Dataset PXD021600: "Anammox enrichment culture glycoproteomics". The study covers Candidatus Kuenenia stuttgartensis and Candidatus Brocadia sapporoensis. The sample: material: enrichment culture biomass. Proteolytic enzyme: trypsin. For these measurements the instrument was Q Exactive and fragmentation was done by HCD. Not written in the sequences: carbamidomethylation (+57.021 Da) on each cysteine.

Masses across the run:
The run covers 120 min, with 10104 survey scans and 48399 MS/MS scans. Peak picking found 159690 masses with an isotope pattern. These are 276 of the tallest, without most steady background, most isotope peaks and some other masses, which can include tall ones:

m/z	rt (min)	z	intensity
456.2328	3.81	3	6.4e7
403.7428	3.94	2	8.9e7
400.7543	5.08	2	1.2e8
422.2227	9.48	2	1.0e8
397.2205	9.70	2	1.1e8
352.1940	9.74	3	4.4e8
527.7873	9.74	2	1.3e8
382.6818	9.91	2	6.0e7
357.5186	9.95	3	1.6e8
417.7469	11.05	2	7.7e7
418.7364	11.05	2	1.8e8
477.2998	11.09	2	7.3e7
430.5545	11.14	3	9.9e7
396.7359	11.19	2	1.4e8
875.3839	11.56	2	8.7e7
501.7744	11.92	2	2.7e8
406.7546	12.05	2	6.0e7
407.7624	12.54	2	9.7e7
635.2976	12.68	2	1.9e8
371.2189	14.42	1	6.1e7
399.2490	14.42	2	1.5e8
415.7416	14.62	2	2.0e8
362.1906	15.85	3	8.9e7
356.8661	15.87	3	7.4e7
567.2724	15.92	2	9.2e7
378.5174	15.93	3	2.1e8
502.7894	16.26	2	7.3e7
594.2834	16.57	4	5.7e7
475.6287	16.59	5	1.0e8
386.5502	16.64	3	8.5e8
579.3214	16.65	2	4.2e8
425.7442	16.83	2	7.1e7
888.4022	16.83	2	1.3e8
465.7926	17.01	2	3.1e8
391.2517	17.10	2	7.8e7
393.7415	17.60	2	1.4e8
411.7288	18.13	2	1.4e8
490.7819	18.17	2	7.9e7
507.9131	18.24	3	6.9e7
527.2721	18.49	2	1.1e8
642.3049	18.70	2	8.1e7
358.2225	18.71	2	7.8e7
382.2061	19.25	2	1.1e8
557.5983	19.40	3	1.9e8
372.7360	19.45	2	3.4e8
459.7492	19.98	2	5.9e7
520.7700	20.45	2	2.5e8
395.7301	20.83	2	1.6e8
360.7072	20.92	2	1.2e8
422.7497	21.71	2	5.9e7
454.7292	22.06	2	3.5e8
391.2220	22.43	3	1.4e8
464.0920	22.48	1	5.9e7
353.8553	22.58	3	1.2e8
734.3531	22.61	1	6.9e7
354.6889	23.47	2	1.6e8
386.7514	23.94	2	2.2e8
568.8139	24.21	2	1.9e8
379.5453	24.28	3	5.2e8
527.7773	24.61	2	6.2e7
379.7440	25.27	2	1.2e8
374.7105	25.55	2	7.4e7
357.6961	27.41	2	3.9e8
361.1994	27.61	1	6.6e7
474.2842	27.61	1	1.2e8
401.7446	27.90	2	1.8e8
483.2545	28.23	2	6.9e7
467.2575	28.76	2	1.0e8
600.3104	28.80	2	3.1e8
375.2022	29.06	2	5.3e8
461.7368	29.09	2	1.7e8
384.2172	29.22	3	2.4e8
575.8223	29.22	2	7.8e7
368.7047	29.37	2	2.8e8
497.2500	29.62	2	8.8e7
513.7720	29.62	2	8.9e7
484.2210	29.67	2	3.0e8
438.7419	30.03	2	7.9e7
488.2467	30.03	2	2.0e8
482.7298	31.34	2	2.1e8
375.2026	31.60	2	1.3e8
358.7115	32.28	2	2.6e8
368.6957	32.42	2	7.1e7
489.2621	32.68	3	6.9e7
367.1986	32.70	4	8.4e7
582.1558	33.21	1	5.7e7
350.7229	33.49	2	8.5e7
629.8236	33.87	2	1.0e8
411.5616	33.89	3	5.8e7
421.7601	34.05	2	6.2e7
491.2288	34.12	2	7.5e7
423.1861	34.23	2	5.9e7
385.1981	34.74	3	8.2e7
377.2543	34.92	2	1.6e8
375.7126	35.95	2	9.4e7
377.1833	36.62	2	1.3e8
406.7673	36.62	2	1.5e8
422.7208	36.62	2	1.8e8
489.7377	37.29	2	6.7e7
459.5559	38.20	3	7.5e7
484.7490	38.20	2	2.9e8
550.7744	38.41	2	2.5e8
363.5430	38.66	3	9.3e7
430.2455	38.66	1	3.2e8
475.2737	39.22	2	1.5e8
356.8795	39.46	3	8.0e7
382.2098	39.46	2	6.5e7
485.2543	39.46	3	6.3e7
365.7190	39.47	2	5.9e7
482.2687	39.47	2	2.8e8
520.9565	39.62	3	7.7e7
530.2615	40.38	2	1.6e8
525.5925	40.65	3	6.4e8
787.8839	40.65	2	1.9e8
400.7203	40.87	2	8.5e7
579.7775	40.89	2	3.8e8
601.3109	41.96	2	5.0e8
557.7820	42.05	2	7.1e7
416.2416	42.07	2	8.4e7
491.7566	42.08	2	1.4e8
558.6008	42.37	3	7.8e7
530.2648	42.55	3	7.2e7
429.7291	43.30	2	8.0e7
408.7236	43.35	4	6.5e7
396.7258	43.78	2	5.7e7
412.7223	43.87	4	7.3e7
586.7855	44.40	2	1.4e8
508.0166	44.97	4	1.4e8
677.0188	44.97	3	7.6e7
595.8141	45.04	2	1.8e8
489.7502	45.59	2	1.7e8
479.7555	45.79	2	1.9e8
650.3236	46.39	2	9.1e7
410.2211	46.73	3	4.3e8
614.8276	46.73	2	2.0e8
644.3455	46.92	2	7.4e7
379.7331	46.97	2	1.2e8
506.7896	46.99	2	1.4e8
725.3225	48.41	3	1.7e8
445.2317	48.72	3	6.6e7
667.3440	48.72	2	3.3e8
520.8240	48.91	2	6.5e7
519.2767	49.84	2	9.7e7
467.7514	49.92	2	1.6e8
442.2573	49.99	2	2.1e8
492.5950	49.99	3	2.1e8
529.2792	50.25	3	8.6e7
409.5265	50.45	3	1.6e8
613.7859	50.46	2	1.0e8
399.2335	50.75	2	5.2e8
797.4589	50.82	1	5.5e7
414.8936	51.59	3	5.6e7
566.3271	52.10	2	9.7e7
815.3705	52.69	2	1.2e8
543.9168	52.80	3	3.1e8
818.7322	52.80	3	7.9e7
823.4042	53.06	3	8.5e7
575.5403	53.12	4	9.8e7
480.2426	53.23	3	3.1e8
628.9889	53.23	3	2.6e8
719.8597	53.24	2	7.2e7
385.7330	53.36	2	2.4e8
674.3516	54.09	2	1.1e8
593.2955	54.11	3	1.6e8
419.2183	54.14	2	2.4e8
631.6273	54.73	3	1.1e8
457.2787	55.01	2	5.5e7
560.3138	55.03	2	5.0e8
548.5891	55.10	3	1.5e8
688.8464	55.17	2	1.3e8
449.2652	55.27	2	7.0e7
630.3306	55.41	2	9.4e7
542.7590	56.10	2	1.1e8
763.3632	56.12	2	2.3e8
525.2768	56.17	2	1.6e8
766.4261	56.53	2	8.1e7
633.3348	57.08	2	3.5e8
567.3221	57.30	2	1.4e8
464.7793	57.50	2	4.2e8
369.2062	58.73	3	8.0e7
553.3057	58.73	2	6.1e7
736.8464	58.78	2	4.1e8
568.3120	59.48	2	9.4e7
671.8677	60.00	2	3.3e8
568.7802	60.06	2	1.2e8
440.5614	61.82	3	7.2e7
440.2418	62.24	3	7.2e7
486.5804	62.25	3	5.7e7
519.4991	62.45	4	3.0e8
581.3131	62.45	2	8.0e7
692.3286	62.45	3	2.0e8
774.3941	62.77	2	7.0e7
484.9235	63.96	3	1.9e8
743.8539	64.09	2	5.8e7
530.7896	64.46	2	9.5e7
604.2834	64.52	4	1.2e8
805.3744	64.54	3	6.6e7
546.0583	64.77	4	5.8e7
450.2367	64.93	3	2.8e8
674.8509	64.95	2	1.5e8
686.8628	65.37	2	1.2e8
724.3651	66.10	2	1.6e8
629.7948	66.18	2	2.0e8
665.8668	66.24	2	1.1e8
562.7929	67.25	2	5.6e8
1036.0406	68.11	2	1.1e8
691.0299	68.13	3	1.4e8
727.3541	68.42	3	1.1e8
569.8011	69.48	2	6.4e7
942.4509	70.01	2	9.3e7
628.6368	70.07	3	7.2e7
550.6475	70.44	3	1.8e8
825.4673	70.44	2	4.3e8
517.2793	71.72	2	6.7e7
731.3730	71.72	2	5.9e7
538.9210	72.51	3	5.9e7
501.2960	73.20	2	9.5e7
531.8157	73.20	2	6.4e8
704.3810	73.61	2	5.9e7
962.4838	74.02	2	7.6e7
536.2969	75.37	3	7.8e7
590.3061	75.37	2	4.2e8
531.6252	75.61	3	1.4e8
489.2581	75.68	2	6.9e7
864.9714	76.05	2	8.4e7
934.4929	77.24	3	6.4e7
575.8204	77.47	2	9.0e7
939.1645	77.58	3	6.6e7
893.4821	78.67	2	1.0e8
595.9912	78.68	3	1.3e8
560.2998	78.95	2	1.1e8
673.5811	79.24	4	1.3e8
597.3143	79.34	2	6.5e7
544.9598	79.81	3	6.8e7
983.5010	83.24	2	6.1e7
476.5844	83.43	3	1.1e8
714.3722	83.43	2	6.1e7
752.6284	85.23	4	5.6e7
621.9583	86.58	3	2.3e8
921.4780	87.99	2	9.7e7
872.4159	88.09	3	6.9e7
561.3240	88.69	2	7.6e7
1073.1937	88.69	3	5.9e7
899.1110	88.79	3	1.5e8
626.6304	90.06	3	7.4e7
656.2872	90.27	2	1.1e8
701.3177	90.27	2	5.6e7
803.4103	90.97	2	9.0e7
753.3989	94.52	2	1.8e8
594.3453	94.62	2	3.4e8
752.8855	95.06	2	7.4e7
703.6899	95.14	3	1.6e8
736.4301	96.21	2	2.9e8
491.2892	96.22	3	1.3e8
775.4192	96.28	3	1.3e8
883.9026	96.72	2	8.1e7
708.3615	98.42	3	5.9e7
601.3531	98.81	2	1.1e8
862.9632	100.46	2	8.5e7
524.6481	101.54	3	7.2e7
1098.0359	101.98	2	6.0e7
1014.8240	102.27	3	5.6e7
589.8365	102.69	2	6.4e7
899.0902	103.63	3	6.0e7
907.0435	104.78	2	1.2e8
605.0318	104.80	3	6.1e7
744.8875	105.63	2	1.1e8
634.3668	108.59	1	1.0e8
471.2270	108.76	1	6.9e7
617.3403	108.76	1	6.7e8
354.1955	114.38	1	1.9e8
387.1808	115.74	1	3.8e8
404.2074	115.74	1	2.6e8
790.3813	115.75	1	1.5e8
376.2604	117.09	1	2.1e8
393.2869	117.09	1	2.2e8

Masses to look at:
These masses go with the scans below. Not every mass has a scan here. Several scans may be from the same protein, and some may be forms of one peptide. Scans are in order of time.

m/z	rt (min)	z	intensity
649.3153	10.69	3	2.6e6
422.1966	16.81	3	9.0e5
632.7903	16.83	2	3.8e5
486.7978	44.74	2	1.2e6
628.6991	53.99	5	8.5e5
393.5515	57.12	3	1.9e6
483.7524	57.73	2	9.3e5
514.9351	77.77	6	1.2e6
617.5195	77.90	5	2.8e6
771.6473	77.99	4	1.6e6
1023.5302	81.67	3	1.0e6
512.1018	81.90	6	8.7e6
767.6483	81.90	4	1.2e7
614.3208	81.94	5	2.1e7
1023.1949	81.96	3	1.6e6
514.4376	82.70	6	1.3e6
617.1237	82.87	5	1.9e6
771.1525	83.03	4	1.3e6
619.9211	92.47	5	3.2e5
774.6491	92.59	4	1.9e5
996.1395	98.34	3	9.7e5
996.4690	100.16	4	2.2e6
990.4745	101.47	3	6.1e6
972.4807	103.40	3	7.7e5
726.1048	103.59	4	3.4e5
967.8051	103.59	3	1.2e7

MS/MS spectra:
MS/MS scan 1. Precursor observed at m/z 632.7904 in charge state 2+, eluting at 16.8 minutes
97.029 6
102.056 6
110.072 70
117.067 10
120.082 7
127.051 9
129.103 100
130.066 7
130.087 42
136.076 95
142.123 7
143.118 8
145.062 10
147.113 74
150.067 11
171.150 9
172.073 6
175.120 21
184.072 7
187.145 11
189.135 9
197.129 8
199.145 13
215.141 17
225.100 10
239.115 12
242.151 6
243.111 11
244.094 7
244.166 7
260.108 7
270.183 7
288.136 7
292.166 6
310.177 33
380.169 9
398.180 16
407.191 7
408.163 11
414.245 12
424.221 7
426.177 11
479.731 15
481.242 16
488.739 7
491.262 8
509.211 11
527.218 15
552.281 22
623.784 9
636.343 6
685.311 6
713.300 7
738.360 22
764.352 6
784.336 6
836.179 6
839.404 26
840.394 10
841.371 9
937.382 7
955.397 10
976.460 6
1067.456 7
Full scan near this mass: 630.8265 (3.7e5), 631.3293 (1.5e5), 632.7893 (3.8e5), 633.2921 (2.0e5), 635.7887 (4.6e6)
Match: GSGSHTWAGNYK [99%]
Ions assigned: y1 = 147.113; y2 = 310.177; y3 = 424.221; y4 = 481.242; y5 = 552.281; y6 = 738.360; y7 = 839.404; y8 = 976.460; y8 2+ = 488.739; b2 = 145.062; b5 = 426.177; b6 = 527.218; b7 = 713.300; b8 = 784.336; b9 = 841.371; b10 = 955.397; y1-H2O = 129.103; y1-NH3 = 130.087; y2-H2O = 292.166; y3-NH3 = 407.191; y8-H2O 2+ = 479.731; b2-H2O = 127.051; b3-H2O = 184.072; b5-H2O = 408.163; b6-H2O = 509.211; b10-H2O = 937.382; a2 = 117.067; a5 = 398.180; a7 = 685.311; precursor-H2O 2+ = 623.784; GN internal = 172.073; SH internal = 225.100; HT internal = 239.115; AGN internal = 243.111; TW internal = 288.136; immonium H = 110.072; immonium Y = 136.076

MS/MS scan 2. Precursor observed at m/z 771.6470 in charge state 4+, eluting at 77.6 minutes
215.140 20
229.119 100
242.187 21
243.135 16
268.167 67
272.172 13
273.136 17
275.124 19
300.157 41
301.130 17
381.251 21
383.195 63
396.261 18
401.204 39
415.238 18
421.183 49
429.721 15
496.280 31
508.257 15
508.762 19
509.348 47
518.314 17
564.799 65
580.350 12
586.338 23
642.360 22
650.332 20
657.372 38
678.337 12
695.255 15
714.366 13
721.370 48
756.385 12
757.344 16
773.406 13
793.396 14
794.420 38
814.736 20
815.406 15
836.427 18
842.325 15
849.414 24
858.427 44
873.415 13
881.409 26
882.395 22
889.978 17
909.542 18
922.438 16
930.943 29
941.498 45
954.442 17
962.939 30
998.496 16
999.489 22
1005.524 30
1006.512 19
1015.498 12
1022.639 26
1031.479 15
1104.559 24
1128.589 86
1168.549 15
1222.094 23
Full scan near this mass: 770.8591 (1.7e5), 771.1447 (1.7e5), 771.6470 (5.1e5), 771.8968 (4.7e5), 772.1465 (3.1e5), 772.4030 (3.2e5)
Match: DIATIKPVAIHYGEGVNHYFHATLM(+15.99)NR [99%]
Ions assigned: y5 = 650.332; y6 = 721.370; y7 = 858.427; y7 2+ = 429.721; y9 = 1168.549; y15 2+ = 881.409; y16 2+ = 962.939; y17 2+ = 1031.479; y21 3+ = 814.736; b2 = 229.119; b3 = 300.157; b4 = 401.204; b9 = 909.542; b10 = 1022.639; b11 2+ = 580.350; b17 2+ = 889.978; y6-CH4SO = 657.372; y8-CH4SO = 941.498; y15-CH4SO 2+ = 849.414; y16-CH4SO 2+ = 930.943; y16-NH3 2+ = 954.442; b4-H2O = 383.195; b5-H2O = 496.280; b20-H2O 2+ = 1104.559; PVA internal = 268.167; PVAI internal = 381.251; KPVA internal = 396.261; PVAIH internal = 518.314

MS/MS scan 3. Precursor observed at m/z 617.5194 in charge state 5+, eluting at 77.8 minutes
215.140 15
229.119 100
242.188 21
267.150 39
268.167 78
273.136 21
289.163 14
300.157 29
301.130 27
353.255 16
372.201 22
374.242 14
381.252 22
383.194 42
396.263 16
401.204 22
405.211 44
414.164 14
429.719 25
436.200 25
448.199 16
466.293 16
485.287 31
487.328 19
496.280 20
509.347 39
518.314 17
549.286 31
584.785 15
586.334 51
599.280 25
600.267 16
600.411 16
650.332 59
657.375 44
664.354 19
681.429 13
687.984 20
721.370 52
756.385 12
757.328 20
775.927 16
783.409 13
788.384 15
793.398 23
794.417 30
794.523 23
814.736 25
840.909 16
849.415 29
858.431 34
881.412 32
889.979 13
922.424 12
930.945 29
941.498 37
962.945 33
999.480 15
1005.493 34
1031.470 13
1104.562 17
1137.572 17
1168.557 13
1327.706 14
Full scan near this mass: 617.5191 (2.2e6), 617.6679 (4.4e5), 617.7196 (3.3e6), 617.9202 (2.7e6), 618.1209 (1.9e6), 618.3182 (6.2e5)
The same neutral mass as scan 2, at another charge and at about the same time. Recurring here: scan 2's y6, y7, y7 2+, y9, y15 2+, y16 2+, y17 2+ and y21 3+.
Match: DIATIKPVAIHYGEGVNHYFHATLM(+15.99)NR [99%]
Ions assigned: y2 = 289.163; y3 = 436.200; y4 = 549.286; y5 = 650.332; y6 = 721.370; y7 = 858.431; y7 2+ = 429.719; y8 = 1005.493; y9 = 1168.557; y9 2+ = 584.785; y13 2+ = 788.384; y15 2+ = 881.412; y16 2+ = 962.945; y17 2+ = 1031.470; y17 3+ = 687.984; y21 3+ = 814.736; b2 = 229.119; b3 = 300.157; b4 = 401.204; b17 2+ = 889.979; y3-CH4SO = 372.201; y4-CH4SO = 485.287; y5-CH4SO = 586.334; y6-CH4SO = 657.375; y8-CH4SO = 941.498; y13-CH4SO 2+ = 756.385; y15-CH4SO 2+ = 849.415; y16-CH4SO 2+ = 930.945; y17-CH4SO 2+ = 999.480; b4-H2O = 383.194; b5-H2O = 496.280; b20-H2O 2+ = 1104.562; TI internal = 215.140; IK internal = 242.188; PVA internal = 268.167; HY-CO internal = 273.136; HY internal = 301.130; PVAI internal = 381.252; KPVA internal = 396.263; HYF internal = 448.199; PVAIH internal = 518.314

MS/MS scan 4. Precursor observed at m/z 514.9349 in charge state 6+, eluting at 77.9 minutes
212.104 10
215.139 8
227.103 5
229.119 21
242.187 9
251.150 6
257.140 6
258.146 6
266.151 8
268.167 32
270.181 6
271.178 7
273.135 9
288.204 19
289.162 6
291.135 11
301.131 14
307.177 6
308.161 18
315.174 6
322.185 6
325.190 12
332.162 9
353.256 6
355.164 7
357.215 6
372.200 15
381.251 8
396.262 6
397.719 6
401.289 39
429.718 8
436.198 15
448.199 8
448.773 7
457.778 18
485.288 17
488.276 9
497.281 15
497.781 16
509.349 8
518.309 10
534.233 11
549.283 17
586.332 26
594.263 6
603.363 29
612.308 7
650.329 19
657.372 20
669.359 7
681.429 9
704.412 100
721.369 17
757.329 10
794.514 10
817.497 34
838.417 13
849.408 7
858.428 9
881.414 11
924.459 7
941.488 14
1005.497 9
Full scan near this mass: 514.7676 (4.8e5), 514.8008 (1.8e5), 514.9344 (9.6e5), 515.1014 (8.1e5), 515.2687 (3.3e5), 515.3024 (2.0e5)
Match: DIATIKPVAIHYGEGVNHYFHATLM(+15.99)NR as its M+1 isotope [90%]
Ions assigned: y2 = 289.162; y3 = 436.198; y4 = 549.283; y5 = 650.329; y6 = 721.369; y7 = 858.428; y7 2+ = 429.718; y8 = 1005.497; y15 2+ = 881.414; b2 = 229.119; y3-CH4SO = 372.200; y4-CH4SO = 485.288; y5-CH4SO = 586.332; y6-CH4SO = 657.372; y7-CH4SO 2+ = 397.719; y15-CH4SO 2+ = 849.408

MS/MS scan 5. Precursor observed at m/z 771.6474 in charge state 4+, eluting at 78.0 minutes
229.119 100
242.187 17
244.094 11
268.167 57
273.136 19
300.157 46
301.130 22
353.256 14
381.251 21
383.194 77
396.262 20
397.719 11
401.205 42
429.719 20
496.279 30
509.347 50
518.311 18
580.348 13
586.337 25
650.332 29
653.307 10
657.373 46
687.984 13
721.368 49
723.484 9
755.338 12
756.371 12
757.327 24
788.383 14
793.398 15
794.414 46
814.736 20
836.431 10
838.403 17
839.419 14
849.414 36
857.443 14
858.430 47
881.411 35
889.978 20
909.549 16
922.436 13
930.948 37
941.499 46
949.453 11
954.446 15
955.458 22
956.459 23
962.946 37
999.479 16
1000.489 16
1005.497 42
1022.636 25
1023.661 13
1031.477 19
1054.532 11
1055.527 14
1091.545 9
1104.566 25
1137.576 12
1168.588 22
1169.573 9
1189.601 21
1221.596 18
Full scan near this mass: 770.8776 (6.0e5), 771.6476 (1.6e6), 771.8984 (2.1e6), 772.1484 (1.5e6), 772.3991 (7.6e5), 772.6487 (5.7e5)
Same neutral mass as scan 3, at another charge and at about the same time. Shared peaks include scan 3's y7 2+, y8, y13 2+, y15 2+, y16 2+, y17 2+, y17 3+ and y21 3+.
Match: DIATIKPVAIHYGEGVNHYFHATLM(+15.99)NR [99%]
Ions assigned: y5 = 650.332; y6 = 721.368; y7 = 858.430; y7 2+ = 429.719; y8 = 1005.497; y10 2+ = 653.307; y13 2+ = 788.383; y15 2+ = 881.411; y16 2+ = 962.946; y17 2+ = 1031.477; y17 3+ = 687.984; y21 2+ = 1221.596; y21 3+ = 814.736; y22 3+ = 857.443; b2 = 229.119; b3 = 300.157; b4 = 401.205; b9 = 909.549; b10 = 1022.636; b11 2+ = 580.348; b17 2+ = 889.978; y5-CH4SO = 586.337; y6-CH4SO = 657.373; y7-CH4SO 2+ = 397.719; y8-CH4SO = 941.499; y15-CH4SO 2+ = 849.414; y16-CH4SO 2+ = 930.948; y17-CH4SO 2+ = 999.479; y21-CH4SO 2+ = 1189.601; b4-H2O = 383.194; b5-H2O = 496.279; b20-H2O 2+ = 1104.566; IK internal = 242.187; GEG internal = 244.094; PVA internal = 268.167; HY-CO internal = 273.136; HY internal = 301.130; PVAI internal = 381.251; KPVA internal = 396.262; PVAIH internal = 518.311

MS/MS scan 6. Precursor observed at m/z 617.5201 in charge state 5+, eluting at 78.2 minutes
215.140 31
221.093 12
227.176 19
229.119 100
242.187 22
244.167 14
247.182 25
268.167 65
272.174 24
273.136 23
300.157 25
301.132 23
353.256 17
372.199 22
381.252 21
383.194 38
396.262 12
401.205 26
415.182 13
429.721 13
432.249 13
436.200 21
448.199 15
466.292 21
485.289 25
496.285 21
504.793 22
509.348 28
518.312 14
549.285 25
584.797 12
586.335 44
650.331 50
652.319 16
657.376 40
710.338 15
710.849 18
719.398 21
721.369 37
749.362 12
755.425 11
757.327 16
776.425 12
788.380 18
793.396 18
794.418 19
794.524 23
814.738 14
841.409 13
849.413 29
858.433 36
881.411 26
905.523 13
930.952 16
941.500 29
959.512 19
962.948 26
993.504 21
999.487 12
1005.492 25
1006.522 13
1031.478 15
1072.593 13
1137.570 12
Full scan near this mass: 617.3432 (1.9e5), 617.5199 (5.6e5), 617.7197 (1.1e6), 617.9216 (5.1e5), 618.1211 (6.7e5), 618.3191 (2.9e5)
The same precursor as scan 3 and at about the same time. Recurring here: scan 3's y7, y7 2+, y8, y13 2+, y15 2+, y16 2+, y17 2+ and y21 3+.
Match: DIATIKPVAIHYGEGVNHYFHATLM(+15.99)NR [99%]
Ions assigned: y3 = 436.200; y4 = 549.285; y5 = 650.331; y6 = 721.369; y7 = 858.433; y7 2+ = 429.721; y8 = 1005.492; y11 2+ = 710.338; y13 2+ = 788.380; y15 2+ = 881.411; y16 2+ = 962.948; y17 2+ = 1031.478; y19 3+ = 749.362; y21 3+ = 814.738; b2 = 229.119; b3 = 300.157; b4 = 401.205; y3-CH4SO = 372.199; y4-CH4SO = 485.289; y5-CH4SO = 586.335; y6-CH4SO = 657.376; y7-NH3 = 841.409; y8-CH4SO = 941.500; y15-CH4SO 2+ = 849.413; y16-CH4SO 2+ = 930.952; b4-H2O = 383.194; b5-H2O = 496.285; PVA internal = 268.167; PVAI internal = 381.252; KPVA internal = 396.262; HYF internal = 448.199; PVAIH internal = 518.312

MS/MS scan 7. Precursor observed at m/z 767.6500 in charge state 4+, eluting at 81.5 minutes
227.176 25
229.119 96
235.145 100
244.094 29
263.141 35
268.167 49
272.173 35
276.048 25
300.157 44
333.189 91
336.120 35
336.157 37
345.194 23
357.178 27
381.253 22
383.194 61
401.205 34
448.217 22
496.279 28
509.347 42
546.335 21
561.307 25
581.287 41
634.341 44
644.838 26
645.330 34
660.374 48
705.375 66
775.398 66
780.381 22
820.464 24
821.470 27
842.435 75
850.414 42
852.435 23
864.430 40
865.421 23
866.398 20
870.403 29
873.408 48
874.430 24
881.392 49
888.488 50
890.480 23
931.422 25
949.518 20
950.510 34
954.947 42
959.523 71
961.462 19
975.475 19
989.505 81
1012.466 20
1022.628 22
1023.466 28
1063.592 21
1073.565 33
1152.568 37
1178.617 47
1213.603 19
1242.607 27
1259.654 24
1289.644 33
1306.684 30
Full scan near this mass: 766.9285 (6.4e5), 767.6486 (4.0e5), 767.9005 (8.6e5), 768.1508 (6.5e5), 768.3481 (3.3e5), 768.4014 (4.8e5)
Relative to scan 2, the neutral mass is about 15.99 Da lighter. Recurring here: that scan's b2, b3, b4 and b10. Shifted by that mass, divided by the ion's charge: scan 2's y5 to 634.341, y6 to 705.375, y7 to 842.435, y9 to 1152.568, y15 2+ to 873.408.
Match: DIATIKPVAIHYGEGVNHYFHATLMNR [99%]
Ions assigned: y5 = 634.341; y6 = 705.375; y7 = 842.435; y8 = 989.505; y9 = 1152.568; y13 2+ = 780.381; y15 2+ = 873.408; y16 2+ = 954.947; y21 2+ = 1213.603; b2 = 229.119; b3 = 300.157; b4 = 401.205; b10 = 1022.628; b4-H2O = 383.194; b5-H2O = 496.279; GEG internal = 244.094; PVA internal = 268.167; PVAI internal = 381.253

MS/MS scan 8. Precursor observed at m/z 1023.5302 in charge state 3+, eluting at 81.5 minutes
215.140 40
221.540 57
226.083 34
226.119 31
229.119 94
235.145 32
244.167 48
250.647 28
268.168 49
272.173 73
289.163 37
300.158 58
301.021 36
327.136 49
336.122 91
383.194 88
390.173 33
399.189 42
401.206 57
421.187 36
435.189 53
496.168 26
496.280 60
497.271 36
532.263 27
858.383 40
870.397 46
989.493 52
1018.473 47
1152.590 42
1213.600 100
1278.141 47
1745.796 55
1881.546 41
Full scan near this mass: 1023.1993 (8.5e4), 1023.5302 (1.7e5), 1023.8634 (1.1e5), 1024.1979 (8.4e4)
Match: DIATIKPVAIHYGEGVNHYFHATLMNR as its M+1 isotope [90%]
Ions assigned: y2 = 289.163; y8 = 989.493; y15 = 1745.796; y21 2+ = 1213.600; b2 = 229.119; b3 = 300.158; b4 = 401.206; b4-H2O = 383.194; b5-H2O = 496.280; PVA internal = 268.168

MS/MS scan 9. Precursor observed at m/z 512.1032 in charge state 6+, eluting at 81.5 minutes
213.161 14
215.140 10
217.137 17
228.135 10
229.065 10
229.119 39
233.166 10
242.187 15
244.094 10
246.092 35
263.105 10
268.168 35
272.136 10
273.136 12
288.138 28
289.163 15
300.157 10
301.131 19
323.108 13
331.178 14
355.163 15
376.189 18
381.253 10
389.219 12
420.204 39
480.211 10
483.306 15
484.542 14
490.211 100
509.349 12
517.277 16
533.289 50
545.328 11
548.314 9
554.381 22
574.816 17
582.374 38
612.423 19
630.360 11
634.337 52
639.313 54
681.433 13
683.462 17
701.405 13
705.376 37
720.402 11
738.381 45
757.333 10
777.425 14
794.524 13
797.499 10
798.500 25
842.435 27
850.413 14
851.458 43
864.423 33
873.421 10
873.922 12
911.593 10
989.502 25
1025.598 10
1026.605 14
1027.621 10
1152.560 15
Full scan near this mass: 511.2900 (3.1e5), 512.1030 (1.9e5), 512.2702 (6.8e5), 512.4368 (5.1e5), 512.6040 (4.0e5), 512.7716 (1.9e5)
Same neutral mass as scan 7, at another charge and at about the same time. Shared peaks include scan 7's b2, b3, y5, y6, y7, y8, y9 and y15 2+.
Match: DIATIKPVAIHYGEGVNHYFHATLMNR [90%]
Ions assigned: y2 = 289.163; y3 = 420.204; y4 = 533.289; y5 = 634.337; y6 = 705.376; y7 = 842.435; y8 = 989.502; y9 = 1152.560; y15 2+ = 873.421; b2 = 229.119; b3 = 300.157; y2-NH3 = 272.136; GEG internal = 244.094; PVA internal = 268.168; PVAI internal = 381.253; y15 2+ 13C = 873.922

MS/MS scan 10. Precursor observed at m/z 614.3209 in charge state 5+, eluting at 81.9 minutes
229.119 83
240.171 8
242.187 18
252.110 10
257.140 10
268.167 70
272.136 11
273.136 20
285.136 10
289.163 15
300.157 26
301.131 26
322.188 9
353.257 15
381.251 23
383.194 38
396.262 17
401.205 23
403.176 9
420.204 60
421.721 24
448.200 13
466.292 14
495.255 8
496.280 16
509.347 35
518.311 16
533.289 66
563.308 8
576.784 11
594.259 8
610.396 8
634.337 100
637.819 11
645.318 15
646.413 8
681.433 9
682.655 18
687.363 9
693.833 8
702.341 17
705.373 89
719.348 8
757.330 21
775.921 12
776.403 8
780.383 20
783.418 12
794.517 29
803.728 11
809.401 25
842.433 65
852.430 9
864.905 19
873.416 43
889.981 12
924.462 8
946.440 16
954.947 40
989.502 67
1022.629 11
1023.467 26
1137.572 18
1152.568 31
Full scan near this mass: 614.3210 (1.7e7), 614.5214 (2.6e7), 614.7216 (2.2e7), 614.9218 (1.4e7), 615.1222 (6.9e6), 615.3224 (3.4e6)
Same neutral mass as scan 7, at another charge and at about the same time. Recurring here: scan 7's y5, y6, y7, y8, y9, y13 2+, y15 2+ and y16 2+.
Match: DIATIKPVAIHYGEGVNHYFHATLMNR [99%]
Ions assigned: y2 = 289.163; y3 = 420.204; y4 = 533.289; y5 = 634.337; y6 = 705.373; y7 = 842.433; y7 2+ = 421.721; y8 = 989.502; y8 2+ = 495.255; y9 = 1152.568; y9 2+ = 576.784; y10 2+ = 645.318; y11 2+ = 702.341; y13 2+ = 780.383; y15 2+ = 873.416; y16 2+ = 954.947; y17 3+ = 682.655; y21 3+ = 809.401; b2 = 229.119; b3 = 300.157; b4 = 401.205; b10 = 1022.629; b15 2+ = 783.418; b17 2+ = 889.981; y2-NH3 = 272.136; y3-NH3 = 403.176; y6-H2O = 687.363; y15-NH3 2+ = 864.905; y16-NH3 2+ = 946.440; b4-H2O = 383.194; b5-H2O = 496.280; IK internal = 242.187; NH internal = 252.110; FH-CO internal = 257.140; PVA internal = 268.167; HY-CO internal = 273.136; FH internal = 285.136; HY internal = 301.131; AIH internal = 322.188; PVAI internal = 381.251; KPVA internal = 396.262; HYF internal = 448.200; PVAIH internal = 518.311

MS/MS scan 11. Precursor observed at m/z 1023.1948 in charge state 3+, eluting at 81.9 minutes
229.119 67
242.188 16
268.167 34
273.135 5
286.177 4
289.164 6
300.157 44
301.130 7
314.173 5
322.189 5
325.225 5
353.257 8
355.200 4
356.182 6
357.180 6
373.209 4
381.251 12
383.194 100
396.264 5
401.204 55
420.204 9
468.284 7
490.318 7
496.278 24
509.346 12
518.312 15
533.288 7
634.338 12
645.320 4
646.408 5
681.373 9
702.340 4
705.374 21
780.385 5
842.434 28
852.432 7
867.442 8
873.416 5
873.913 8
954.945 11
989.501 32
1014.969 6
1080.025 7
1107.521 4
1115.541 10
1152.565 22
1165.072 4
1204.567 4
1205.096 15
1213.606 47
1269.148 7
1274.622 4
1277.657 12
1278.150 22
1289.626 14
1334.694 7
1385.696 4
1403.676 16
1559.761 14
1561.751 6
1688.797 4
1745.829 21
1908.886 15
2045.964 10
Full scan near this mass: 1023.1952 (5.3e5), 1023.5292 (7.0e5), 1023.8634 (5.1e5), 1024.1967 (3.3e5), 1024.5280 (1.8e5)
The same neutral mass as scan 10, at another charge and at about the same time. The peaks in common include that scan's y7, y8, y9, y10 2+, y11 2+, y13 2+, y15 2+ and y16 2+.
Match: DIATIKPVAIHYGEGVNHYFHATLMNR [99%]
Ions assigned: y2 = 289.164; y3 = 420.204; y4 = 533.288; y5 = 634.338; y6 = 705.374; y7 = 842.434; y8 = 989.501; y9 = 1152.565; y10 = 1289.626; y10 2+ = 645.320; y11 = 1403.676; y11 2+ = 702.340; y13 = 1559.761; y13 2+ = 780.385; y14 = 1688.797; y15 = 1745.829; y15 2+ = 873.416; y16 = 1908.886; y16 2+ = 954.945; y17 = 2045.964; y18 2+ = 1080.025; y19 2+ = 1115.541; y20 2+ = 1165.072; y21 2+ = 1213.606; y22 2+ = 1277.657; b2 = 229.119; b3 = 300.157; b4 = 401.204; y17-NH3 2+ = 1014.969; y21-NH3 2+ = 1205.096; y22-NH3 2+ = 1269.148; b4-H2O = 383.194; b5-H2O = 496.278; a4 = 373.209; IK internal = 242.188; PVA internal = 268.167; HY-CO internal = 273.135; IAT internal = 286.177; HY internal = 301.130; AIH internal = 322.189; KPV internal = 325.225; PVAI internal = 381.251; KPVA internal = 396.264; PVAIH internal = 518.312; PVAIHY internal = 681.373; y15 2+ 13C = 873.913; y22 2+ 13C = 1278.150

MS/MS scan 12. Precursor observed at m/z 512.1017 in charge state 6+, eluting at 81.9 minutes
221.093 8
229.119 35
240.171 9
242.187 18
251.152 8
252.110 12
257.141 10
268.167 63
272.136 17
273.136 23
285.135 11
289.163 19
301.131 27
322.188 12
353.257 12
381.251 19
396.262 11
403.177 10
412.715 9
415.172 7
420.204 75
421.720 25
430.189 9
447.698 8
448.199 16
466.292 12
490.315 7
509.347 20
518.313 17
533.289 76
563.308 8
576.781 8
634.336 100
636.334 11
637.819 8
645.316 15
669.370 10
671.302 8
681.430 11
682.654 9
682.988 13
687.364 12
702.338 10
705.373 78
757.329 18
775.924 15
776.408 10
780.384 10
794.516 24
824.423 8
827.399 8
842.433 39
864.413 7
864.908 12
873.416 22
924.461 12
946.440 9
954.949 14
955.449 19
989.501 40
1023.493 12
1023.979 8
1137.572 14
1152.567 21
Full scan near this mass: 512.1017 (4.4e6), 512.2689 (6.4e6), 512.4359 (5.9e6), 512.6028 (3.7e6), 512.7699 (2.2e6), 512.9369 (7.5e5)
The same neutral mass as scan 10, at another charge and at about the same time. Shared peaks include scan 10's y9, y9 2+, y10 2+, y11 2+, y13 2+, y15 2+, y16 2+ and y17 3+.
Match: DIATIKPVAIHYGEGVNHYFHATLMNR [99%]
Ions assigned: y2 = 289.163; y3 = 420.204; y4 = 533.289; y5 = 634.336; y6 = 705.373; y7 = 842.433; y7 2+ = 421.720; y8 = 989.501; y9 = 1152.567; y9 2+ = 576.781; y10 2+ = 645.316; y11 2+ = 702.338; y13 2+ = 780.384; y15 2+ = 873.416; y16 2+ = 954.949; y17 3+ = 682.654; b2 = 229.119; y2-NH3 = 272.136; y3-NH3 = 403.177; y6-H2O = 687.364; y7-H2O = 824.423; y7-H2O 2+ = 412.715; y15-H2O 2+ = 864.413; y15-NH3 2+ = 864.908; y16-NH3 2+ = 946.440; YG internal = 221.093; IK internal = 242.187; IH internal = 251.152; NH internal = 252.110; FH-CO internal = 257.141; PVA internal = 268.167; HY-CO internal = 273.136; FH internal = 285.135; HY internal = 301.131; AIH internal = 322.188; PVAI internal = 381.251; KPVA internal = 396.262; NHY internal = 415.172; HYF internal = 448.199; PVAIH internal = 518.313; y17 3+ 13C = 682.988; y16 2+ 13C = 955.449

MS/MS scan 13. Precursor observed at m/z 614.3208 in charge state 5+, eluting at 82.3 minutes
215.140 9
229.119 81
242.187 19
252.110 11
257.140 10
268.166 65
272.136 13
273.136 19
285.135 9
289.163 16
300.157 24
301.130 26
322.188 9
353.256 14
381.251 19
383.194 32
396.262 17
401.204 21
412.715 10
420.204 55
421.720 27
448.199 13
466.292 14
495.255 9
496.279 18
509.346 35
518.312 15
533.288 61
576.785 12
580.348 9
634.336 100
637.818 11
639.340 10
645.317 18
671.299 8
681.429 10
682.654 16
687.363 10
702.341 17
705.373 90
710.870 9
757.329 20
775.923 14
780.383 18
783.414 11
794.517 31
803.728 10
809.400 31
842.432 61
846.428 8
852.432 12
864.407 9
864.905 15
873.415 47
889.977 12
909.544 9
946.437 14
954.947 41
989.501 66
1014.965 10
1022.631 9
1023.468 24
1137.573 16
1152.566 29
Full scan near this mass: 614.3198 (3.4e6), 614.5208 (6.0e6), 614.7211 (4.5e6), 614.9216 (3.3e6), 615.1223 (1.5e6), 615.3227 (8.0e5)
Same precursor as scan 10 and at about the same time. The peaks in common include scan 10's y9 2+, y10 2+, y11 2+, y13 2+, y15 2+, y16 2+, y17 3+ and y21 3+.
Match: DIATIKPVAIHYGEGVNHYFHATLMNR [99%]
Ions assigned: y2 = 289.163; y3 = 420.204; y4 = 533.288; y5 = 634.336; y6 = 705.373; y7 = 842.432; y7 2+ = 421.720; y8 = 989.501; y8 2+ = 495.255; y9 = 1152.566; y9 2+ = 576.785; y10 2+ = 645.317; y11 2+ = 702.341; y13 2+ = 780.383; y15 2+ = 873.415; y16 2+ = 954.947; y17 2+ = 1023.468; y17 3+ = 682.654; y21 3+ = 809.400; b2 = 229.119; b3 = 300.157; b4 = 401.204; b9 = 909.544; b10 = 1022.631; b11 2+ = 580.348; b17 2+ = 889.977; b18 3+ = 639.340; y2-NH3 = 272.136; y6-H2O = 687.363; y7-H2O 2+ = 412.715; y15-H2O 2+ = 864.407; y15-NH3 2+ = 864.905; y16-NH3 2+ = 946.437; y17-NH3 2+ = 1014.965; b4-H2O = 383.194; b5-H2O = 496.279; TI internal = 215.140; IK internal = 242.187; NH internal = 252.110; FH-CO internal = 257.140; PVA internal = 268.166; HY-CO internal = 273.136; FH internal = 285.135; HY internal = 301.130; AIH internal = 322.188; PVAI internal = 381.251; KPVA internal = 396.262; HYF internal = 448.199; PVAIH internal = 518.312

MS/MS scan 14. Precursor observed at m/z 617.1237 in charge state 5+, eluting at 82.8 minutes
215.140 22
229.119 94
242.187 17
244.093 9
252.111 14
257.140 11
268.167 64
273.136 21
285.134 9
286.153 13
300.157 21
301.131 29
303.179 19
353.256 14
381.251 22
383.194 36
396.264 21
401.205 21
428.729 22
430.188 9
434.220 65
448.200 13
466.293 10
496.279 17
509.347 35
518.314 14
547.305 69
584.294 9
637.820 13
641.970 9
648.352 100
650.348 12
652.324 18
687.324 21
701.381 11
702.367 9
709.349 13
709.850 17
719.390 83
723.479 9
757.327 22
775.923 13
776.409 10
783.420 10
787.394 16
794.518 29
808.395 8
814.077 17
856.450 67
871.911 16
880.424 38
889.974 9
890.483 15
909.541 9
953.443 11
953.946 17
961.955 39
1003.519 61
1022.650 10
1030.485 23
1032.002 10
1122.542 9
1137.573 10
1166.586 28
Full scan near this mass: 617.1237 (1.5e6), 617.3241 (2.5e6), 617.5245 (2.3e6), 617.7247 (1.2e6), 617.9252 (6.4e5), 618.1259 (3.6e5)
Against scan 9, the neutral mass is about 14.01 Da heavier. The peaks in common include scan 9's b2 and b3. Moved by the same mass: scan 9's y3 to 434.220, y4 to 547.305, y5 to 648.352, y6 to 719.390, y7 to 856.450.
Match: DIATIKPVAIHYGEGVNHYFHATLMNR(+14.02) [90%]
Ions assigned: y2 = 303.179; y3 = 434.220; y4 = 547.305; y5 = 648.352; y6 = 719.390; y7 = 856.450; y7 2+ = 428.729; y7 3+ = 286.153; y8 = 1003.519; y9 = 1166.586; y10 2+ = 652.324; y11 2+ = 709.349; y13 2+ = 787.394; y15 2+ = 880.424; y16 2+ = 961.955; y17 2+ = 1030.485; y17 3+ = 687.324; y19 2+ = 1122.542; y21 3+ = 814.077; b2 = 229.119; b3 = 300.157; b4 = 401.205; b9 = 909.541; b15 2+ = 783.420; b17 2+ = 889.974; y6-H2O = 701.381; y6-NH3 = 702.367; y15-NH3 2+ = 871.911; y16-NH3 2+ = 953.443; b4-H2O = 383.194; b5-H2O = 496.279; TI internal = 215.140; IK internal = 242.187; GEG internal = 244.093; NH internal = 252.111; FH-CO internal = 257.140; PVA internal = 268.167; HY-CO internal = 273.136; FH internal = 285.134; HY internal = 301.131; PVAI internal = 381.251; KPVA internal = 396.264; HYF internal = 448.200; PVAIH internal = 518.314; y11 2+ 13C = 709.850; b17 2+ 13C = 890.483; y16-NH3 2+ 13C = 953.946

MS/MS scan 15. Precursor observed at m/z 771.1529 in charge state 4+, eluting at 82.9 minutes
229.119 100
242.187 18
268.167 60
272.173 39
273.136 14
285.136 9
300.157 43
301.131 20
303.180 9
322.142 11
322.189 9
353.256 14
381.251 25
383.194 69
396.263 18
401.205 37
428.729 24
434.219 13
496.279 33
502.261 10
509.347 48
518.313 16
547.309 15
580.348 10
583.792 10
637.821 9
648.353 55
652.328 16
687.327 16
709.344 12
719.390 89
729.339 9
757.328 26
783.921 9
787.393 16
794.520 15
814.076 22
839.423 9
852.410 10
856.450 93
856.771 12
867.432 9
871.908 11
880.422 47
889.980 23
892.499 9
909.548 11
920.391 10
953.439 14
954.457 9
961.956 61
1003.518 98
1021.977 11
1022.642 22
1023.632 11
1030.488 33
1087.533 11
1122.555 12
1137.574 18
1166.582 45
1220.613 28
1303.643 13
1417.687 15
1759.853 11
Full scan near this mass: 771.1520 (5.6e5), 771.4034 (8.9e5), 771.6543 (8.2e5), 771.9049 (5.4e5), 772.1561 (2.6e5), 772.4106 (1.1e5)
Same neutral mass as scan 14, in a different charge state and at about the same time. The peaks in common include that scan's y11 2+, y13 2+, y15 2+, y16 2+, y17 2+, y17 3+, y19 2+ and y21 3+.
Match: DIATIKPVAIHYGEGVNHYFHATLMNR(+14.02) [85%]
Ions assigned: y2 = 303.180; y3 = 434.219; y4 = 547.309; y5 = 648.353; y6 = 719.390; y7 = 856.450; y7 2+ = 428.729; y8 = 1003.518; y8 2+ = 502.261; y9 = 1166.582; y9 2+ = 583.792; y10 = 1303.643; y10 2+ = 652.328; y11 = 1417.687; y11 2+ = 709.344; y13 2+ = 787.393; y15 = 1759.853; y15 2+ = 880.422; y16 2+ = 961.956; y17 2+ = 1030.488; y17 3+ = 687.327; y19 2+ = 1122.555; y21 2+ = 1220.613; y21 3+ = 814.076; y22 3+ = 856.771; b2 = 229.119; b3 = 300.157; b4 = 401.205; b9 = 909.548; b11 2+ = 580.348; b17 2+ = 889.980; y7-NH3 = 839.423; y15-NH3 2+ = 871.908; y16-NH3 2+ = 953.439; y17-NH3 2+ = 1021.977; b4-H2O = 383.194; b5-H2O = 496.279; IK internal = 242.187; PVA internal = 268.167; HY-CO internal = 273.136; FH internal = 285.136; HY internal = 301.131; AIH internal = 322.189; PVAI internal = 381.251; KPVA internal = 396.263; PVAIH internal = 518.313

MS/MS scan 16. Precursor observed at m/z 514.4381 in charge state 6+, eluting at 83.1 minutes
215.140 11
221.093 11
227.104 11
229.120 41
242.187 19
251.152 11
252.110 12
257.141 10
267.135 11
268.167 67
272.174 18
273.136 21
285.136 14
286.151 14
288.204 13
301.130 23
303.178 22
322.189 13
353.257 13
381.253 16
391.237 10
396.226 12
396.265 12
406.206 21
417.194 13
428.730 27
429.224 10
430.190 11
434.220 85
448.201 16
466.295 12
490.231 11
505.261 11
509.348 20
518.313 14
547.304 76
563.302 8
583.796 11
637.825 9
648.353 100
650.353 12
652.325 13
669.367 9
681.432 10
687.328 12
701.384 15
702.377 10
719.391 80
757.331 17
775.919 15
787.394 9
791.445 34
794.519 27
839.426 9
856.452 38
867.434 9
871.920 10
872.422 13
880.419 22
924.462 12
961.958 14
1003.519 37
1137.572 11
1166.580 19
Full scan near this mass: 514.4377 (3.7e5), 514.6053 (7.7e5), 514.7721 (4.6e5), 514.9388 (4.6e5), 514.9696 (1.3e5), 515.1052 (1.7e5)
Same neutral mass as scan 15, at another charge and at about the same time. The peaks in common include scan 15's y8, y9, y9 2+, y10 2+, y13 2+, y15 2+, y16 2+ and y17 3+.
Match: DIATIKPVAIHYGEGVNHYFHATLMNR(+14.02) [90%]
Ions assigned: y2 = 303.178; y3 = 434.220; y4 = 547.304; y5 = 648.353; y6 = 719.391; y7 = 856.452; y7 2+ = 428.730; y8 = 1003.519; y9 = 1166.580; y9 2+ = 583.796; y10 2+ = 652.325; y13 2+ = 787.394; y15 2+ = 880.419; y16 2+ = 961.958; y17 3+ = 687.328; b2 = 229.120; y3-NH3 = 417.194; y6-H2O = 701.384; y7-NH3 = 839.426; TI internal = 215.140; YG internal = 221.093; IK internal = 242.187; IH internal = 251.152; NH internal = 252.110; FH-CO internal = 257.141; PVA internal = 268.167; HY-CO internal = 273.136; FH internal = 285.136; HY internal = 301.130; AIH internal = 322.189; PVAI internal = 381.253; KPVA internal = 396.265; HYF internal = 448.201; PVAIH internal = 518.313

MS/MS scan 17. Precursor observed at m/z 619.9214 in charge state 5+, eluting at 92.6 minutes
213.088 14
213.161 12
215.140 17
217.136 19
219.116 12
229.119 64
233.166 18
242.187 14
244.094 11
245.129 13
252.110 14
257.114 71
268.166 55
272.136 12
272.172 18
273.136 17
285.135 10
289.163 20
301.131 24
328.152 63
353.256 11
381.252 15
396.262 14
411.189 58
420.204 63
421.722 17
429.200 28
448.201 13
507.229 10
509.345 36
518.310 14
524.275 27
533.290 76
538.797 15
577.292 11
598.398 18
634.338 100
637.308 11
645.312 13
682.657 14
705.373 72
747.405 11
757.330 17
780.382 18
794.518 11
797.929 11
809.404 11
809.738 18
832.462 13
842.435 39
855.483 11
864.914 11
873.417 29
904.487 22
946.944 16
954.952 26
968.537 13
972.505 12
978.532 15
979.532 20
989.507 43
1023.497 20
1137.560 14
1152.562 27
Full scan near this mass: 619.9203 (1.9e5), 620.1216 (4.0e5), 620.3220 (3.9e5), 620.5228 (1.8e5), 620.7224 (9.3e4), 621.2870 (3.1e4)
Compared with scan 9, this peptide measures about 28.00 Da heavier. Recurring here: scan 9's y3, y4, y5, y6, y7, y8, y9 and y15 2+. Shifted by that mass: scan 9's b2 to 257.114, b3 to 328.152.
Match: (+27.99)-DIATIKPVAIHYGEGVNHYFHATLMNR [90%]
Ions assigned: y2 = 289.163; y3 = 420.204; y4 = 533.290; y5 = 634.338; y6 = 705.373; y7 = 842.435; y7 2+ = 421.722; y8 = 989.507; y9 = 1152.562; y10 2+ = 645.312; y13 2+ = 780.382; y15 2+ = 873.417; y16 2+ = 954.952; y17 3+ = 682.657; y21 3+ = 809.404; b2 = 257.114; b3 = 328.152; b4 = 429.200; b18 2+ = 972.505; y2-NH3 = 272.136; y15-NH3 2+ = 864.914; b4-H2O = 411.189; b5-H2O = 524.275; a2 = 229.119; TI internal = 215.140; IK internal = 242.187; GEG internal = 244.094; NH internal = 252.110; PVA internal = 268.166; HY-CO internal = 273.136; FH internal = 285.135; HY internal = 301.131; PVAI internal = 381.252; KPVA internal = 396.262; HYF internal = 448.201; PVAIH internal = 518.310; y21 3+ 13C = 809.738

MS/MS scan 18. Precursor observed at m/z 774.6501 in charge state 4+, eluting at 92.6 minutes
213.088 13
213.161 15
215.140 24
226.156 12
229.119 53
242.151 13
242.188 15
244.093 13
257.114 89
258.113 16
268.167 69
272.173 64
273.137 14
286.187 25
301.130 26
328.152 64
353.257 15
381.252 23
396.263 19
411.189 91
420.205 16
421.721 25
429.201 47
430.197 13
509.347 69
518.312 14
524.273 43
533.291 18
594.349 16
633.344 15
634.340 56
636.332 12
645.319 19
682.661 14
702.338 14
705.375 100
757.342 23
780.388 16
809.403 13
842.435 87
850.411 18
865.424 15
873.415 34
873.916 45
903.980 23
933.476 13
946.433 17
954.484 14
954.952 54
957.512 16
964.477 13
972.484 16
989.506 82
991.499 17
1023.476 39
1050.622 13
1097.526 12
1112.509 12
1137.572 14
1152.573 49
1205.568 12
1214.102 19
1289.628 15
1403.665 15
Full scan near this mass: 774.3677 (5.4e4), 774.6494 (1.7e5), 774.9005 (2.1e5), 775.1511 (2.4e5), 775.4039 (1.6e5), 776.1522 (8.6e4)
Same neutral mass as scan 17, at another charge and at about the same time. The peaks in common include scan 17's y8, y9, y10 2+, y13 2+, y15 2+, y16 2+, y17 3+ and y21 3+.
Match: (+27.99)-DIATIKPVAIHYGEGVNHYFHATLMNR [85%]
Ions assigned: y3 = 420.205; y4 = 533.291; y5 = 634.340; y6 = 705.375; y7 = 842.435; y7 2+ = 421.721; y8 = 989.506; y9 = 1152.573; y10 = 1289.628; y10 2+ = 645.319; y11 = 1403.665; y11 2+ = 702.338; y13 2+ = 780.388; y15 2+ = 873.415; y16 2+ = 954.952; y17 2+ = 1023.476; y17 3+ = 682.661; y21 3+ = 809.403; b2 = 257.114; b3 = 328.152; b4 = 429.201; b10 = 1050.622; b11 2+ = 594.349; b17 2+ = 903.980; y8-NH3 = 972.484; y16-NH3 2+ = 946.433; b4-H2O = 411.189; b5-H2O = 524.273; a2 = 229.119; TI internal = 215.140; KP internal = 226.156; IK internal = 242.188; GEG internal = 244.093; PVA internal = 268.167; HY-CO internal = 273.137; HY internal = 301.130; PVAI internal = 381.252; KPVA internal = 396.263; PVAIH internal = 518.312; y15 2+ 13C = 873.916

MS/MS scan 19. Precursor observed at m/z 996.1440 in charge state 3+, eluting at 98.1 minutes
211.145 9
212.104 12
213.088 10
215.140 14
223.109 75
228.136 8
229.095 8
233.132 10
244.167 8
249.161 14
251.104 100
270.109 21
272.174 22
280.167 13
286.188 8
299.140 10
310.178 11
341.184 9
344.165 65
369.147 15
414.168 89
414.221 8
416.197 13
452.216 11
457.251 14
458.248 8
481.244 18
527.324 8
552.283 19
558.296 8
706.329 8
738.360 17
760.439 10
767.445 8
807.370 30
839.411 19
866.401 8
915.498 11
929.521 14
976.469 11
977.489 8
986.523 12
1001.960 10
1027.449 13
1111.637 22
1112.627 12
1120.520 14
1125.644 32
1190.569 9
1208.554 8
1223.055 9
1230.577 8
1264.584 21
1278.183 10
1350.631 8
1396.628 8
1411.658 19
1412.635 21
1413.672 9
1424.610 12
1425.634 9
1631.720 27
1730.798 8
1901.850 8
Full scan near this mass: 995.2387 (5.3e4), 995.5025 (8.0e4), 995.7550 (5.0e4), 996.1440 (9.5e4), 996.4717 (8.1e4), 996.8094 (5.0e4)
Match: SYYLPVM(+15.99)LTGNVGYFGSGSHTWAGNYK as its M+1 isotope [95%]
Ions assigned: y2 = 310.178; y4 = 481.244; y5 = 552.283; y6 = 738.360; y7 = 839.411; y8 = 976.469; y10 = 1120.520; y12 = 1264.584; y13 = 1411.658; y13 2+ = 706.329; y15 = 1631.720; y16 = 1730.798; y18 = 1901.850; y19 2+ = 1001.960; b2 = 251.104; b3 = 414.168; y15-H2O 2+ = 807.370; b22-H2O 2+ = 1208.554; a2 = 223.109; LP internal = 211.145; LT internal = 215.140; PVM(+15.99) internal = 344.165; TWAG internal = 416.197; LPVM(+15.99) internal = 457.251; PVM(+15.99)LT internal = 558.296

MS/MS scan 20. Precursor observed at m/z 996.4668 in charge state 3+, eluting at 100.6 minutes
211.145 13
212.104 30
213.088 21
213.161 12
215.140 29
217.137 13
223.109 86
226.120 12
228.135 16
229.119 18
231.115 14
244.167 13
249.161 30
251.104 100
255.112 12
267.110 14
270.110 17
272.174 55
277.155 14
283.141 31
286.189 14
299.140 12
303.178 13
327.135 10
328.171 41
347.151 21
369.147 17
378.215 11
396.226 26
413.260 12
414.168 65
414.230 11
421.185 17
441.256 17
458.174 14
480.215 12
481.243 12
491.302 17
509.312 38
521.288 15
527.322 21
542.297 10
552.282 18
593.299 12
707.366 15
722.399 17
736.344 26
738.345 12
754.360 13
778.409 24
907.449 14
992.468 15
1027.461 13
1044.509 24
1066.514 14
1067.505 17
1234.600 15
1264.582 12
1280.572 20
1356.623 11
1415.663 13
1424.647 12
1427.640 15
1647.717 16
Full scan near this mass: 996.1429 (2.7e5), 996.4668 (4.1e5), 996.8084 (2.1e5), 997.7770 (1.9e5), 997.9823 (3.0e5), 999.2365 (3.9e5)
Match: SYYLPVMLTGNVGYFGSGSHTW(+15.99)AGNYK as its M+2 isotope [75%]
Ions assigned: y4 = 481.243; y5 = 552.282; y6 = 754.360; y8 = 992.468; y12 = 1280.572; y13 = 1427.640; y15 = 1647.717; y20 2+ = 1066.514; b2 = 251.104; b3 = 414.168; a2 = 223.109; PVM internal = 328.171; LPVM internal = 441.256

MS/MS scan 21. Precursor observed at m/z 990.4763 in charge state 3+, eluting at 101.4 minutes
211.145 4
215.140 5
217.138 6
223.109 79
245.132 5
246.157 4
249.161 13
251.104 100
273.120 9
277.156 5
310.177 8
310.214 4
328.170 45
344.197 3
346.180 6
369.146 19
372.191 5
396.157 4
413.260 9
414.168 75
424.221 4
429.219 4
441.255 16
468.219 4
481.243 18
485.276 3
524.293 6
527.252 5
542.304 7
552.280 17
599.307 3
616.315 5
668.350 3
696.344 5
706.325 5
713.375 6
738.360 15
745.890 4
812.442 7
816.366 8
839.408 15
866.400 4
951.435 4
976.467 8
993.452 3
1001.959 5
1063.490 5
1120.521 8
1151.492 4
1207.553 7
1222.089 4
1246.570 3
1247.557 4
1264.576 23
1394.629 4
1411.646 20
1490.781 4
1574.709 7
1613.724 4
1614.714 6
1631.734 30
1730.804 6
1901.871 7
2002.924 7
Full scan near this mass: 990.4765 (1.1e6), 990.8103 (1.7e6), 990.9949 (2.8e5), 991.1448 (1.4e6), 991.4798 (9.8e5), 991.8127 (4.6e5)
Relative to scan 1, the neutral mass is about 1704.84 Da heavier. Recurring here: that scan's y2, y3, y4, y5, y6, y7 and y8.
Match: SYYLPVMLTGNVGYFGSGSHTWAGNYK [99%]
Ions assigned: y2 = 310.177; y3 = 424.221; y4 = 481.243; y5 = 552.280; y6 = 738.360; y7 = 839.408; y8 = 976.467; y9 = 1063.490; y10 = 1120.521; y11 = 1207.553; y12 = 1264.576; y13 = 1411.646; y13 2+ = 706.325; y14 = 1574.709; y15 = 1631.734; y15 2+ = 816.366; y16 = 1730.804; y18 = 1901.871; y18 2+ = 951.435; y19 = 2002.924; y19 2+ = 1001.959; y23 2+ = 1222.089; b2 = 251.104; b3 = 414.168; b4 = 527.252; y12-H2O = 1246.570; y12-NH3 = 1247.557; y13-NH3 = 1394.629; y15-H2O = 1613.724; y15-NH3 = 1614.714; y19-NH3 2+ = 993.452; b3-H2O = 396.157; a2 = 223.109; LP internal = 211.145; LT internal = 215.140; ML-CO internal = 217.138; ML internal = 245.132; YL-CO internal = 249.161; TGN internal = 273.120; YL internal = 277.156; LPV internal = 310.214; PVM internal = 328.170; MLT internal = 346.180; TGNV internal = 372.191; LPVM internal = 441.255; PVMLT internal = 542.304

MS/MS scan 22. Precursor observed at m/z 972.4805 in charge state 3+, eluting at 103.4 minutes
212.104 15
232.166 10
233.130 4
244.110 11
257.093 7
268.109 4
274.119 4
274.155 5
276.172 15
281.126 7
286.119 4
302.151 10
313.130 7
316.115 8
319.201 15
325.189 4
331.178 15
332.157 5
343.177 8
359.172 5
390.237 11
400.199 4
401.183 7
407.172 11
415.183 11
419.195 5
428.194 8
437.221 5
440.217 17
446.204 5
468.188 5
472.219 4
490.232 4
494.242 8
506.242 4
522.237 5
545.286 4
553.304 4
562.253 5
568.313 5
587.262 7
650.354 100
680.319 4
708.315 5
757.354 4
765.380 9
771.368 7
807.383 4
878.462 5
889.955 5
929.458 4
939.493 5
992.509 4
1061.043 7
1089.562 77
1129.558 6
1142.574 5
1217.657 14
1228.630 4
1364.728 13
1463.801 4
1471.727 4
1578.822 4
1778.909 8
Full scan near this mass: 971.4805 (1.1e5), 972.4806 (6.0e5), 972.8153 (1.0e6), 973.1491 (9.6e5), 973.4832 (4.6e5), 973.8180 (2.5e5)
Match: unidentified

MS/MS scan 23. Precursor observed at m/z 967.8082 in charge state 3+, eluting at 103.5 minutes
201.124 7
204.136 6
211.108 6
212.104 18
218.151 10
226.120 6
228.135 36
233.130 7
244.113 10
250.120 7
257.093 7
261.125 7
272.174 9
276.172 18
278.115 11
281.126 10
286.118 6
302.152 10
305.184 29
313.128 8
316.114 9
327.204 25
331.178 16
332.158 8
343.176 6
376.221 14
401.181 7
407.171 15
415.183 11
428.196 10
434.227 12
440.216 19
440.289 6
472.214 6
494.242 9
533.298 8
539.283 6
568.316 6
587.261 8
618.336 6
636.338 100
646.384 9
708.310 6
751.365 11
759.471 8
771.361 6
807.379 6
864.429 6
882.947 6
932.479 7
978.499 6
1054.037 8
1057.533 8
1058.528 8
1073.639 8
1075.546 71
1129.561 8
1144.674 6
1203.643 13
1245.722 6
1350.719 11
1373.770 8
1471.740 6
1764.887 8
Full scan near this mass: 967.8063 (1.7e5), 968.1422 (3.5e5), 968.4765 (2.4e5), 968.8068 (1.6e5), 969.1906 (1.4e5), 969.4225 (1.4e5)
Match: WSGPGFYGWVAEDVFKPNLDPYASAK [99%]
Ions assigned: y2 = 218.151; y3 = 305.184; y4 = 376.221; y5 = 539.283; y6 = 636.338; y7 = 751.365; y9 = 978.499; y10 = 1075.546; y11 = 1203.643; y12 = 1350.719; y16 = 1764.887; y16 2+ = 882.947; y17 2+ = 932.479; y19 2+ = 1054.037; b4 = 428.196; y2-NH3 = 201.124; y10-H2O = 1057.533; y10-NH3 = 1058.528; b3-H2O = 313.128; PN internal = 212.104; NL internal = 228.135; PY-CO internal = 233.130; PY internal = 261.125; FK internal = 276.172; PGF internal = 302.152; AED internal = 316.114; GWV internal = 343.176; YGW internal = 407.171; VAED internal = 415.183; PNLD internal = 440.216

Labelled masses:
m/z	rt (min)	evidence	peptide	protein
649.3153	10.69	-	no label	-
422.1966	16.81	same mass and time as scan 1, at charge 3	GSGSHTWAGNYK	narG
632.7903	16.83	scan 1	GSGSHTWAGNYK	narG
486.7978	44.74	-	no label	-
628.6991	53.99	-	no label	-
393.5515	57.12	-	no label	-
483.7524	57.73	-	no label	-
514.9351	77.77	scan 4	DIATIKPVAIHYGEGVNHYFHATLM(+15.99)NR as its M+1 isotope	narG
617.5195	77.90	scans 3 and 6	DIATIKPVAIHYGEGVNHYFHATLM(+15.99)NR	narG
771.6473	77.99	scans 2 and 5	DIATIKPVAIHYGEGVNHYFHATLM(+15.99)NR	narG
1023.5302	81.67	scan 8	DIATIKPVAIHYGEGVNHYFHATLMNR as its M+1 isotope	narG
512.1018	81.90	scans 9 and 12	DIATIKPVAIHYGEGVNHYFHATLMNR	narG
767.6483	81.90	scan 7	DIATIKPVAIHYGEGVNHYFHATLMNR	narG
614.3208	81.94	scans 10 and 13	DIATIKPVAIHYGEGVNHYFHATLMNR	narG
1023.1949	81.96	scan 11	DIATIKPVAIHYGEGVNHYFHATLMNR	narG
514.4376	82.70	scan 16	DIATIKPVAIHYGEGVNHYFHATLMNR(+14.02)	narG
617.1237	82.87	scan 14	DIATIKPVAIHYGEGVNHYFHATLMNR(+14.02)	narG
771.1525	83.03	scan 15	DIATIKPVAIHYGEGVNHYFHATLMNR(+14.02)	narG
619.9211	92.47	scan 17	(+27.99)-DIATIKPVAIHYGEGVNHYFHATLMNR	narG
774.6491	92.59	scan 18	(+27.99)-DIATIKPVAIHYGEGVNHYFHATLMNR	narG
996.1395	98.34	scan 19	SYYLPVM(+15.99)LTGNVGYFGSGSHTWAGNYK as its M+1 isotope	narG
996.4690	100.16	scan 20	SYYLPVMLTGNVGYFGSGSHTW(+15.99)AGNYK as its M+2 isotope (uncertain)	narG, if the peptide is right
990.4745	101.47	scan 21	SYYLPVMLTGNVGYFGSGSHTWAGNYK	narG
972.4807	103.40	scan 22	no label	-
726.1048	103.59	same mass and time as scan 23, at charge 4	WSGPGFYGWVAEDVFKPNLDPYASAK	narG
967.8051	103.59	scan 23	WSGPGFYGWVAEDVFKPNLDPYASAK	narG

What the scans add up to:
- Scans 1, 2, 3, 4, 5, 6, 7, 8, 9, 10, 11, 12, 13, 14, 15, 16, 17, 18, 19, 21 and 23: 4 peptides of Nitrite oxidoreductase subunit A (narG, Q1PZD8, Kuenenia stuttgartiensis). These scans cover residues 514-567 and 576-601 of its 1148 residues. Scan 20 may belong here too.